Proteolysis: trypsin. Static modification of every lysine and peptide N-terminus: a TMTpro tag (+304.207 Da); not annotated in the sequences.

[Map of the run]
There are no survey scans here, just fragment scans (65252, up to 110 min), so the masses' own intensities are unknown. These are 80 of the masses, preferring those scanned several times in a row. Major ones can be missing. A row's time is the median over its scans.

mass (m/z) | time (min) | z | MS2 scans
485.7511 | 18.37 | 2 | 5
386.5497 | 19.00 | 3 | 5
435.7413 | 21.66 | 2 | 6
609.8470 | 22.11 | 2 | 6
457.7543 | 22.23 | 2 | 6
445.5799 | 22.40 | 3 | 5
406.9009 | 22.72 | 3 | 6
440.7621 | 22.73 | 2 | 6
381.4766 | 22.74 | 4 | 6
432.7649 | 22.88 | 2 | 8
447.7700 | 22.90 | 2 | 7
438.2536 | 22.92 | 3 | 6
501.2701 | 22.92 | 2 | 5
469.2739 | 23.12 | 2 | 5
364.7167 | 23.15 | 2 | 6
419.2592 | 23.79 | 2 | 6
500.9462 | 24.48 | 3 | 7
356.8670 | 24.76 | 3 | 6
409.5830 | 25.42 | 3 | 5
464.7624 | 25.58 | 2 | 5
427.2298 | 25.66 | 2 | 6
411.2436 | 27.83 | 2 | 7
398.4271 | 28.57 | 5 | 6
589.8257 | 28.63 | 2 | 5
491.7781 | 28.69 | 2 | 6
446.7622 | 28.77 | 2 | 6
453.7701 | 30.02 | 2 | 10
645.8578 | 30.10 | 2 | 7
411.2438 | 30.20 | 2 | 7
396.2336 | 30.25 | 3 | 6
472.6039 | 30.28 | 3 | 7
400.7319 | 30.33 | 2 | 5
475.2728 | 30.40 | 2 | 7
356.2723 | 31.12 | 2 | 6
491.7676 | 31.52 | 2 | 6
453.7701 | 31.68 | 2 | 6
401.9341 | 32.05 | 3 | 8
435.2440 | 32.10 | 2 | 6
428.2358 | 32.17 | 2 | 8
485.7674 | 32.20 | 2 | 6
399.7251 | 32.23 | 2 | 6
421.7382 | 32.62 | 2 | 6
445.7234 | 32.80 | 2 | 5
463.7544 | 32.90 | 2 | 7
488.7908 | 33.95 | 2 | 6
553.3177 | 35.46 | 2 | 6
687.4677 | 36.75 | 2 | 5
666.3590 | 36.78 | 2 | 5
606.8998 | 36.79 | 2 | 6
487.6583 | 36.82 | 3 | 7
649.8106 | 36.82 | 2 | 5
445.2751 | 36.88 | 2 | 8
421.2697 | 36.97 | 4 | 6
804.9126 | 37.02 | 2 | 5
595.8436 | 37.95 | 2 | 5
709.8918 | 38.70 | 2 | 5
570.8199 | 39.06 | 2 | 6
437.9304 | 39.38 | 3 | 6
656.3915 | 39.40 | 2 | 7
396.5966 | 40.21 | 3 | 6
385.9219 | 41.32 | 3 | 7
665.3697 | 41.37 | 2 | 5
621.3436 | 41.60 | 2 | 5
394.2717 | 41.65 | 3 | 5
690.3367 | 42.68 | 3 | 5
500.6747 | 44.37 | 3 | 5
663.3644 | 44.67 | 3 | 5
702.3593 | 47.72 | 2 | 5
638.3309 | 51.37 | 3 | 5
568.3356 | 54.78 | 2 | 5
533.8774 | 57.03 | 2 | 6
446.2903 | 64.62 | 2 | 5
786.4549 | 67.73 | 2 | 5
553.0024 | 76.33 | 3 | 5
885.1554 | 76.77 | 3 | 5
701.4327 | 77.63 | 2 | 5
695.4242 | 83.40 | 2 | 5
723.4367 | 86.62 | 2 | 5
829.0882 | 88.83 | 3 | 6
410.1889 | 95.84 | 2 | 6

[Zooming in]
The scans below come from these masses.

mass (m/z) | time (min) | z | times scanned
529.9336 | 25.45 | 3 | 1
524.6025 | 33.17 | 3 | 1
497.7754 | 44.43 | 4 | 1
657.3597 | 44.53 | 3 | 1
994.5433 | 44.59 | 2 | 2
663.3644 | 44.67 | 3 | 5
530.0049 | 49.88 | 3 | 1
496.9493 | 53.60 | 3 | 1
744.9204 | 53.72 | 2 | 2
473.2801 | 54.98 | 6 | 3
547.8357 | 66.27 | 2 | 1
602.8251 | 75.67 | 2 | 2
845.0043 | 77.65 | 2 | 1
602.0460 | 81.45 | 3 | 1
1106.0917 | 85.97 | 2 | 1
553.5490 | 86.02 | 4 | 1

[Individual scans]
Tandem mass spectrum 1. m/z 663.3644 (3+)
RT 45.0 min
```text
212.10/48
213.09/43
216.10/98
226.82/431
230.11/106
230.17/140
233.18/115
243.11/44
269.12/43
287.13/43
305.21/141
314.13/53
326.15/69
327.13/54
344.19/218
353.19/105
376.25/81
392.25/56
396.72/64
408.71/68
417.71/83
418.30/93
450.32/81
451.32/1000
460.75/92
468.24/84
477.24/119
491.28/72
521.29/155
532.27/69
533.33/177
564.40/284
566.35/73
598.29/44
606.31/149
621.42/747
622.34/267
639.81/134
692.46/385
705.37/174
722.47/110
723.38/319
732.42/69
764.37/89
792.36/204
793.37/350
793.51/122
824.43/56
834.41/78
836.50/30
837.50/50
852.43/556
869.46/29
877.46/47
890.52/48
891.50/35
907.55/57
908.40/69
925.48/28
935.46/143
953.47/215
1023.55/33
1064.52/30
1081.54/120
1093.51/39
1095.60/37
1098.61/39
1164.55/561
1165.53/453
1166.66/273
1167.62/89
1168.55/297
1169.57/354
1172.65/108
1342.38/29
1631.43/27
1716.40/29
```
Top hit: SETTETQNTAGLK
Estimated probability: 99%
Close rivals: nothing close
Explained peaks:
- 451.32: y1
- 564.40: y2
- 621.42: y3
- 692.46: y4
- 793.51: y5
- 907.55: y6
- 392.25: b1
- 521.29: b2
- 622.34: b3
- 723.38: b4
- 852.43: b5
- 953.47: b6
- 1081.54: b7
- 890.52: y6-NH3
- 705.37: b4-H2O
- 834.41: b5-H2O
- 935.46: b6-H2O
- 824.43: a5
- 925.48: a6
- 212.10: internal TQ-H2O
- 216.10: internal NT
- 230.11: internal TQ
- 243.11: internal QN
- 269.12: internal NTA-H2O
- 287.13: internal NTA
- 305.21: whole tag

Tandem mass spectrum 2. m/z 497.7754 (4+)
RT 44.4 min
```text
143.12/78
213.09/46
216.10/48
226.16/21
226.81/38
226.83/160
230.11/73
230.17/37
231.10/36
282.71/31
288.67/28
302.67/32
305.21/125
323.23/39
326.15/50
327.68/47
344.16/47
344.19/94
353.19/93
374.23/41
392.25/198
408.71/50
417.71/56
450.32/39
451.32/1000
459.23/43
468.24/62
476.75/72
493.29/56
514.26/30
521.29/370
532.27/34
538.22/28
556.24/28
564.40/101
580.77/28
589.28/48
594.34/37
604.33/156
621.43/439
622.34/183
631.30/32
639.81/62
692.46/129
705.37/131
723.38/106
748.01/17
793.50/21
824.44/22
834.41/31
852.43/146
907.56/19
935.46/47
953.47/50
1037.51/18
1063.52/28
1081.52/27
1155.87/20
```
The same neutral mass as scan 1, in a different charge state. The peaks in common include scan 1's b6, b7, y1, y2, y3, y4, y5 and y6.
Top hit: SETTETQNTAGLK
Estimated probability: 99%
Close rivals: nothing close
Explained peaks:
- 451.32: y1
- 226.16: y1 2+
- 564.40: y2
- 282.71: y2 2+
- 621.43: y3
- 692.46: y4
- 793.50: y5
- 907.56: y6
- 392.25: b1
- 521.29: b2
- 622.34: b3
- 723.38: b4
- 852.43: b5
- 953.47: b6
- 1081.52: b7
- 604.33: b3-H2O
- 705.37: b4-H2O
- 834.41: b5-H2O
- 935.46: b6-H2O
- 1063.52: b7-H2O
- 493.29: a2
- 594.34: a3
- 824.44: a5
- 213.09: internal ET-H2O
- 216.10: internal NT
- 230.11: internal TQ
- 231.10: internal ET
- 326.15: internal TQN-H2O
- 344.16: internal TQN
- 305.21: whole tag

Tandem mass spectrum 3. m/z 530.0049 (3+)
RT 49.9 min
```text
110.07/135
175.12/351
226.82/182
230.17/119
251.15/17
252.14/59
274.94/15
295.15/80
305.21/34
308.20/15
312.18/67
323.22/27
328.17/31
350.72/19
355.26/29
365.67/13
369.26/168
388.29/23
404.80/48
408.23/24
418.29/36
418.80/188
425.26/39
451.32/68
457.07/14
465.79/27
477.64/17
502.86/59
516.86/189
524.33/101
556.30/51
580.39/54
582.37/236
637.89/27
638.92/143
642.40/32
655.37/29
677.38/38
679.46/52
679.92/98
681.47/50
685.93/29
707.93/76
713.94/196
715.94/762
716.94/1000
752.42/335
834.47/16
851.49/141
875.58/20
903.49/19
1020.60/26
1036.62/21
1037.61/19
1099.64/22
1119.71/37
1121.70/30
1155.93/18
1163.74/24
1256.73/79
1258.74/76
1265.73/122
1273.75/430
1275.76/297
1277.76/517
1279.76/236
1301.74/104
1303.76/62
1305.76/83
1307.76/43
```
Top hit: KVPVMIHR
Estimated probability: 99%
Close rivals: nothing close
Explained peaks:
- 175.12: y1
- 312.18: y2
- 425.26: y3
- 556.30: y4
- 655.37: y5
- 752.42: y6
- 851.49: y7
- 369.26: b1 2+
- 418.80: b2 2+
- 516.86: b4 2+
- 1163.74: b5
- 582.37: b5 2+
- 638.92: b6 2+
- 295.15: y2-NH3
- 408.23: y3-NH3
- 834.47: y7-NH3
- 524.33: p-NH3 3+
- 328.17: internal PVM
- 110.07: imm(H)
- 305.21: whole tag

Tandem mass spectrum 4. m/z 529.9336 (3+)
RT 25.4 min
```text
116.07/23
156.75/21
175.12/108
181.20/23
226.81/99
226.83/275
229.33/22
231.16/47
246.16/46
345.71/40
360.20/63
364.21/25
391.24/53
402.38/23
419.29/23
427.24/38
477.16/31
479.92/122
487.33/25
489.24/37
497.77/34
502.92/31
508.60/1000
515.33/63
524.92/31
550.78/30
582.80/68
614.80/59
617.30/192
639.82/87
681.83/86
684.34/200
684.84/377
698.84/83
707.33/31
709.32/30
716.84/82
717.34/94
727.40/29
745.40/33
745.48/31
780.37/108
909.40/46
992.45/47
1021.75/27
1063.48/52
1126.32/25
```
Top hit: RAM[+15.9949]EYGAENAR
Estimated probability: 99%
Close rivals: nothing close
Explained peaks:
- 175.12: y1
- 246.16: y2
- 360.20: y3
- 489.24: y4
- 617.30: y6
- 780.37: y7
- 909.40: y8
- 231.16: b1 2+
- 614.80: b8 2+
- 707.33: b10 2+
- 992.45: y9-CH4SO
- 1063.48: y10-CH4SO
- 515.33: b2-NH3
- 698.84: b10-NH3 2+
- 508.60: p-CH4SO 3+

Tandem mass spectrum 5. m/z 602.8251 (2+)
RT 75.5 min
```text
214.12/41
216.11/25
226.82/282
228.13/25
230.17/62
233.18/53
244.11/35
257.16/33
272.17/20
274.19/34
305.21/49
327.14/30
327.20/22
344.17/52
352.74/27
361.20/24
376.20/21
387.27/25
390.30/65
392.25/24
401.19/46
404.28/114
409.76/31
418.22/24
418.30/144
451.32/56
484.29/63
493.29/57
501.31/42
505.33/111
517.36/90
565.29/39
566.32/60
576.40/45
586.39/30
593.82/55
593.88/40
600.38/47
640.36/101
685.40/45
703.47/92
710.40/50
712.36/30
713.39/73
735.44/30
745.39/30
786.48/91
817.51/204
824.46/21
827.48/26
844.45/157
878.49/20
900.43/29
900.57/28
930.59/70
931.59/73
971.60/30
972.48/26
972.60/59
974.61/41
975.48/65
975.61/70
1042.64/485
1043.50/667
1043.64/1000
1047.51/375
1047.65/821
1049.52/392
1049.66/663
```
Top hit: STFFGWR
Estimated probability: 90%
Close rivals: nothing close
Explained peaks:
- 361.20: y2
- 418.22: y3
- 565.29: y4
- 712.36: y5
- 392.25: b1
- 493.29: b2
- 640.36: b3
- 844.45: b5
- 344.17: y2-NH3
- 401.19: y3-NH3
- 593.82: p-H2O 2+
- 305.21: whole tag
Probably mixed in: LSVVNLVR/2 at m/z 602.39, with y2 274.19, y3 387.27, y4 501.31, b2 505.33, y5 600.38, b4 703.47, y7 786.48, b5 817.51, b6 930.59

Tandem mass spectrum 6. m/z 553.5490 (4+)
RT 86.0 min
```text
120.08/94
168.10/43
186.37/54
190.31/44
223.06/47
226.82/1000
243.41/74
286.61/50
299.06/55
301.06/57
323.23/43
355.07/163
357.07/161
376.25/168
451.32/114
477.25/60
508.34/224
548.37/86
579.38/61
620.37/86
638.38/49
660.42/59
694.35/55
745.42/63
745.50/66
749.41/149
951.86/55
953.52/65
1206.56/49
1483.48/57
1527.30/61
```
Top hit: APFEFGLGMTYNAGK
Estimated probability: 99%
Close rivals: nothing close
Explained peaks:
- 451.32: y1
- 508.34: y2
- 579.38: y3
- 376.25: b1
- 620.37: b3
- 749.41: b4
- 120.08: imm(F)

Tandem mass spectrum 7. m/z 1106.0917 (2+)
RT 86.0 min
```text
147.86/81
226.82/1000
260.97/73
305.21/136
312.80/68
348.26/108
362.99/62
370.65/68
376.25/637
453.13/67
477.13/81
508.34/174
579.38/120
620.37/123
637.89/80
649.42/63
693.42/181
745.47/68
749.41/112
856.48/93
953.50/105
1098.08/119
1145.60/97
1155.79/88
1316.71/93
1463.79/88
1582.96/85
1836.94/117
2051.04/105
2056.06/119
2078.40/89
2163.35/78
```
The same neutral mass as scan 6, in a different charge state and at about the same time. The peaks in common include that scan's b1, b3, b4, y2 and y3.
Top hit: APFEFGLGMTYNAGK
Estimated probability: 99%
Close rivals: nothing close
Explained peaks:
- 508.34: y2
- 579.38: y3
- 693.42: y4
- 856.48: y5
- 1145.60: y8
- 376.25: b1
- 620.37: b3
- 749.41: b4
- 953.50: b6
- 348.26: a1
- 305.21: whole tag

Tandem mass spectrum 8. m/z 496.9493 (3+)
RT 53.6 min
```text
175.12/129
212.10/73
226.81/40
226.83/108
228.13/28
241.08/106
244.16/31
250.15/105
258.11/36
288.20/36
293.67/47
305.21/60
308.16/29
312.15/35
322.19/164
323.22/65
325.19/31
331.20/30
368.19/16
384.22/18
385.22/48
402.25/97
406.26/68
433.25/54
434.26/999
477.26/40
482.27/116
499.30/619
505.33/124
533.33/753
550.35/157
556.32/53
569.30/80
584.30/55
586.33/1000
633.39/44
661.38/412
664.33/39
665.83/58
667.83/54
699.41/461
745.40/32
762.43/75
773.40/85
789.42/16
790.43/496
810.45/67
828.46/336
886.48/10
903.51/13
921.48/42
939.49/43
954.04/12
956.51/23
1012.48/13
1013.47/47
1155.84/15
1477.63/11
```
Top hit: EVQEISPNLR
Estimated probability: 99%
Close rivals: nothing close
Explained peaks:
- 175.12: y1
- 288.20: y2
- 402.25: y3
- 499.30: y4
- 250.15: y4 2+
- 586.33: y5
- 293.67: y5 2+
- 699.41: y6
- 828.46: y7
- 956.51: y8
- 434.26: b1
- 533.33: b2
- 661.38: b3
- 790.43: b4
- 903.51: b5
- 385.22: y3-NH3
- 482.27: y4-NH3
- 569.30: y5-NH3
- 810.45: y7-H2O
- 939.49: y8-NH3
- 773.40: b4-NH3
- 886.48: b5-NH3
- 406.26: a1
- 505.33: a2
- 633.39: a3
- 762.43: a4
- 212.10: internal PN
- 228.13: internal VQ
- 258.11: internal QE
- 325.19: internal PNL
- 305.21: whole tag

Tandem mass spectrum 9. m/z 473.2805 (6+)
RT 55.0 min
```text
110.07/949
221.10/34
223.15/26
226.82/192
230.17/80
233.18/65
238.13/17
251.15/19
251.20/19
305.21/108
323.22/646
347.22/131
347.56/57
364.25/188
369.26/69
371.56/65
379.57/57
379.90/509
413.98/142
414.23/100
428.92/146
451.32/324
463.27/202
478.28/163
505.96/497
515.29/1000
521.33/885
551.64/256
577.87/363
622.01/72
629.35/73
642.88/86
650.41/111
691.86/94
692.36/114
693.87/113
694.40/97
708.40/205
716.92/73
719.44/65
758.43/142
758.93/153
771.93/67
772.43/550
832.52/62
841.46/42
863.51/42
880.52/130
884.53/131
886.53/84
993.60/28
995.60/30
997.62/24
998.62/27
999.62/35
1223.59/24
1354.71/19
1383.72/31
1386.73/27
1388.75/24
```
Top hit: unidentified

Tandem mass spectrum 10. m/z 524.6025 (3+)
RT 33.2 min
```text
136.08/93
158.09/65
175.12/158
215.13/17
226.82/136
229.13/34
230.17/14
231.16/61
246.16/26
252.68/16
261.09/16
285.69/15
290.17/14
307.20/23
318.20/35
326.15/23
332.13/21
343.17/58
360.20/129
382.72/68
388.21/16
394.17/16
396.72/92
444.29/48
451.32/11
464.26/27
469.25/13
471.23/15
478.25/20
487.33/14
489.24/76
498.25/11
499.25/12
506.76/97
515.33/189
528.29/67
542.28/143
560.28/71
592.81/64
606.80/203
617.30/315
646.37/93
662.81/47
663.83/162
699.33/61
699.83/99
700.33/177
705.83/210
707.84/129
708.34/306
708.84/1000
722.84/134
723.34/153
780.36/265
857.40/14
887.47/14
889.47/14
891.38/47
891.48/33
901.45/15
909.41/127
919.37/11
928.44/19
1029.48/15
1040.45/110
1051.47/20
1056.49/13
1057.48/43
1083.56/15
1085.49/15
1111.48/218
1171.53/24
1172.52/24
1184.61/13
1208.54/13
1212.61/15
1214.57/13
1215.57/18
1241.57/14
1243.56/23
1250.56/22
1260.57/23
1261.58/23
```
Against scan 4, this peptide measures about 15.99 Da lighter. The peaks in common include that scan's b1 2+, y1, y2, y3, y4, y6, y7 and y8. Moved by the same mass, divided by the ion's charge: scan 4's b8 2+ to 606.80.
Top hit: RAMEYGAENAR
Estimated probability: 99%
Close rivals: nothing close
Explained peaks:
- 175.12: y1
- 246.16: y2
- 360.20: y3
- 489.24: y4
- 560.28: y5
- 617.30: y6
- 780.36: y7
- 909.41: y8
- 1040.45: y9
- 1111.48: y10
- 231.16: b1 2+
- 396.72: b4 2+
- 478.25: b5 2+
- 506.76: b6 2+
- 1083.56: b7
- 542.28: b7 2+
- 1212.61: b8
- 606.80: b8 2+
- 663.83: b9 2+
- 158.09: y1-NH3
- 229.13: y2-NH3
- 343.17: y3-NH3
- 471.23: y4-H2O
- 515.33: b2-NH3
- 646.37: b3-NH3
- 388.21: b4-NH3 2+
- 469.25: b5-H2O 2+
- 498.25: b6-NH3 2+
- 1184.61: a8
- 261.09: internal ME
- 332.13: internal AME
- 136.08: imm(Y)

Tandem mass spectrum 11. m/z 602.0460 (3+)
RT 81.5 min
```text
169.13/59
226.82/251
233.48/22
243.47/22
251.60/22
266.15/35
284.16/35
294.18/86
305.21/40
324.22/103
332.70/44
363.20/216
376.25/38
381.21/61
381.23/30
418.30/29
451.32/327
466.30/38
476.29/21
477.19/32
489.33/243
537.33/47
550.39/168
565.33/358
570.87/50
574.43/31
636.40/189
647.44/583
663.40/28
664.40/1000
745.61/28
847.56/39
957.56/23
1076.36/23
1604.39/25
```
Top hit: PYVPPVSLPVK
Estimated probability: 99%
Close rivals: nothing close
Explained peaks:
- 451.32: y1
- 550.39: y2
- 647.44: y3
- 324.22: y3 2+
- 847.56: y5
- 570.87: y8 2+
- 565.33: b2
- 664.40: b3
- 957.56: b6
- 537.33: a2
- 636.40: a3
- 266.15: internal PVS-H2O
- 284.16: internal PVS
- 294.18: internal VPP
- 381.21: internal PPVS
- 305.21: whole tag

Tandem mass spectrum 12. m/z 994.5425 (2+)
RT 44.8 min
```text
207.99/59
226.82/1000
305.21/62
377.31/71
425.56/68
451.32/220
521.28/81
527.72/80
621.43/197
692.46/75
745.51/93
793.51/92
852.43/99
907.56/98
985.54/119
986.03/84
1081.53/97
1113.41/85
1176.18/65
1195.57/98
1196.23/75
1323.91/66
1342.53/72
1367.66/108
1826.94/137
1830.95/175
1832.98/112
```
The same neutral mass as scan 1, at another charge and at about the same time. Shared peaks include scan 1's b2, b5, b7, y1, y3, y4, y5 and y6.
Top hit: SETTETQNTAGLK
Estimated probability: 99%
Close rivals: nothing close
Explained peaks:
- 451.32: y1
- 621.43: y3
- 692.46: y4
- 793.51: y5
- 907.56: y6
- 521.28: b2
- 852.43: b5
- 1081.53: b7
- 1195.57: b8
- 1367.66: b10
- 985.54: p-H2O 2+
- 986.03: p-NH3 2+
- 305.21: whole tag

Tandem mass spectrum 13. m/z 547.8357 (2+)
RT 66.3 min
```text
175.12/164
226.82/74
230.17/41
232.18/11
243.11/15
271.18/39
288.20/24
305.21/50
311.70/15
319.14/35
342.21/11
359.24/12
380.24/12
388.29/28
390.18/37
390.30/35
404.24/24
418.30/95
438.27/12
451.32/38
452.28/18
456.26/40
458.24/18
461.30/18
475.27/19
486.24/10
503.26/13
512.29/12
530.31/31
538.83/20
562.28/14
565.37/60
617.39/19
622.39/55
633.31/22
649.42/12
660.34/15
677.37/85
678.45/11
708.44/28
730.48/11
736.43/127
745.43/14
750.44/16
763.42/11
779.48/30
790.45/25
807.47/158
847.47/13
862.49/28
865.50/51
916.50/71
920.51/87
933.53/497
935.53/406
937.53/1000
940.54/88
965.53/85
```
Top hit: LFGNAIR
Estimated probability: 99%
Close rivals: nothing close
Explained peaks:
- 175.12: y1
- 288.20: y2
- 359.24: y3
- 530.31: y5
- 677.37: y6
- 418.30: b1
- 565.37: b2
- 622.39: b3
- 736.43: b4
- 807.47: b5
- 271.18: y2-NH3
- 342.21: y3-NH3
- 456.26: y4-NH3
- 660.34: y6-NH3
- 390.30: a1
- 708.44: a4
- 779.48: a5
- 538.83: p-H2O 2+
- 243.11: internal GNA
- 319.14: internal FGN
- 390.18: internal FGNA
- 305.21: whole tag

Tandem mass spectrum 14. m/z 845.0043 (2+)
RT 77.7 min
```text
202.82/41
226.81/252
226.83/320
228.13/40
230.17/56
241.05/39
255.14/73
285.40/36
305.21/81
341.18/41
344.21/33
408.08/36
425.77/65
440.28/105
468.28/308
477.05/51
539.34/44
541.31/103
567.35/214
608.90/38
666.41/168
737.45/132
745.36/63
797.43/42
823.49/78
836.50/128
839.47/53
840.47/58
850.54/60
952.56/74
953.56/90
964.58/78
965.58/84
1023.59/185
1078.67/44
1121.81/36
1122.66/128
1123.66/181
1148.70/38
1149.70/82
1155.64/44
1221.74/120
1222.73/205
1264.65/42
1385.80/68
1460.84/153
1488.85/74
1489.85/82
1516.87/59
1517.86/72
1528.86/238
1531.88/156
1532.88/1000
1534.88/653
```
Top hit: YVVALNLAPATPR
Estimated probability: 99%
Close rivals: nothing close
Explained peaks:
- 541.31: y5
- 839.47: y8
- 952.56: y9
- 1023.59: y10
- 1122.66: y11
- 1221.74: y12
- 468.28: b1
- 567.35: b2
- 666.41: b3
- 737.45: b4
- 850.54: b5
- 964.58: b6
- 1148.70: b8
- 255.14: y2-NH3
- 440.28: a1
- 539.34: a2
- 836.50: p-NH3 2+
- 305.21: whole tag
- 965.58: b6 isotope

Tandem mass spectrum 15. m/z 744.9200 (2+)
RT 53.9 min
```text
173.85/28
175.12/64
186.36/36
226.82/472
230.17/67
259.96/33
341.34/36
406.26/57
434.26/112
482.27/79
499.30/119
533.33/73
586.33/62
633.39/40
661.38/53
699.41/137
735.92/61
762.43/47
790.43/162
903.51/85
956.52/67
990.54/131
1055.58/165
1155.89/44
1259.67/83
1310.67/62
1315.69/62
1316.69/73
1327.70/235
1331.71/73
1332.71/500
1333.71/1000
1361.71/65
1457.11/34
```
The same neutral mass as scan 8, in a different charge state and at about the same time. Recurring here: scan 8's b3, b4, b5, y1, y4, y5, y6 and y8.
Top hit: EVQEISPNLR
Estimated probability: 99%
Close rivals: nothing close
Explained peaks:
- 175.12: y1
- 499.30: y4
- 586.33: y5
- 699.41: y6
- 956.52: y8
- 1055.58: y9
- 434.26: b1
- 533.33: b2
- 661.38: b3
- 790.43: b4
- 903.51: b5
- 990.54: b6
- 482.27: y4-NH3
- 406.26: a1
- 633.39: a3
- 762.43: a4
- 735.92: p-H2O 2+

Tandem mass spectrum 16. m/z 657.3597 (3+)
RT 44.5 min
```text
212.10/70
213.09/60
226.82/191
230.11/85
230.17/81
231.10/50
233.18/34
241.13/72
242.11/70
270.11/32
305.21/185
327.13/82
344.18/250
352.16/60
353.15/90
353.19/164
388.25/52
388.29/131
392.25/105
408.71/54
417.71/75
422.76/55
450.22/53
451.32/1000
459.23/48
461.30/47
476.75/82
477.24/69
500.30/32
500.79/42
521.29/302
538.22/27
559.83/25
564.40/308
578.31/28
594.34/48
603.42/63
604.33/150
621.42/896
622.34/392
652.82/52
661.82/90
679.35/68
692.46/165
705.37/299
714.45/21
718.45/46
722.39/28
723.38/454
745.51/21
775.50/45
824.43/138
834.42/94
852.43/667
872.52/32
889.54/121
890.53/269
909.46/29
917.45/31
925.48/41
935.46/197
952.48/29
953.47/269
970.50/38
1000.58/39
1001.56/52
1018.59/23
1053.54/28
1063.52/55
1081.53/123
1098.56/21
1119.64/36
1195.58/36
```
Against scan 12, this peptide measures about 18.01 Da lighter. Recurring here: that scan's b2, b5, b7, b8, y1, y3 and y4. Shifted by that mass: scan 12's y5 to 775.50, y6 to 889.54.
Top hit: SETTETQNT[-18.0106]AGLK
Estimated probability: 90%
Close rivals: nothing close
Explained peaks:
- 451.32: y1
- 564.40: y2
- 621.42: y3
- 692.46: y4
- 775.50: y5
- 388.25: y5 2+
- 889.54: y6
- 559.83: y8 2+
- 392.25: b1
- 521.29: b2
- 622.34: b3
- 723.38: b4
- 852.43: b5
- 953.47: b6
- 1081.53: b7
- 1195.58: b8
- 603.42: y3-H2O
- 872.52: y6-NH3
- 1000.58: y7-NH3
- 500.30: y7-H2O 2+
- 500.79: y7-NH3 2+
- 604.33: b3-H2O
- 705.37: b4-H2O
- 834.42: b5-H2O
- 935.46: b6-H2O
- 1063.52: b7-H2O
- 594.34: a3
- 824.43: a5
- 925.48: a6
- 1053.54: a7
- 212.10: internal T[-18.0106]AG
- 213.09: internal ET-H2O
- 230.11: internal TQ
- 231.10: internal ET
- 305.21: whole tag

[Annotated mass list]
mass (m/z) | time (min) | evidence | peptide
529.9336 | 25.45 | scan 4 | RAM[+15.9949]EYGAENAR
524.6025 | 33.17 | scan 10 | RAMEYGAENAR
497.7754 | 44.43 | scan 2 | SETTETQNTAGLK
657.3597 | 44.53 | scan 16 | SETTETQNT[-18.0106]AGLK
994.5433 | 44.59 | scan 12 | SETTETQNTAGLK
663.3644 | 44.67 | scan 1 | SETTETQNTAGLK
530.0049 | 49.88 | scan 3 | KVPVMIHR
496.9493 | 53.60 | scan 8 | EVQEISPNLR
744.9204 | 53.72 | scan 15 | EVQEISPNLR
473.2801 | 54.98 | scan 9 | unassigned
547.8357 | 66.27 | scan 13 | LFGNAIR
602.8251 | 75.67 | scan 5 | STFFGWR
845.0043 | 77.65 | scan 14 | YVVALNLAPATPR
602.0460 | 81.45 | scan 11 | PYVPPVSLPVK
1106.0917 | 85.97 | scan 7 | APFEFGLGMTYNAGK
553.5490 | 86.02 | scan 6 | APFEFGLGMTYNAGK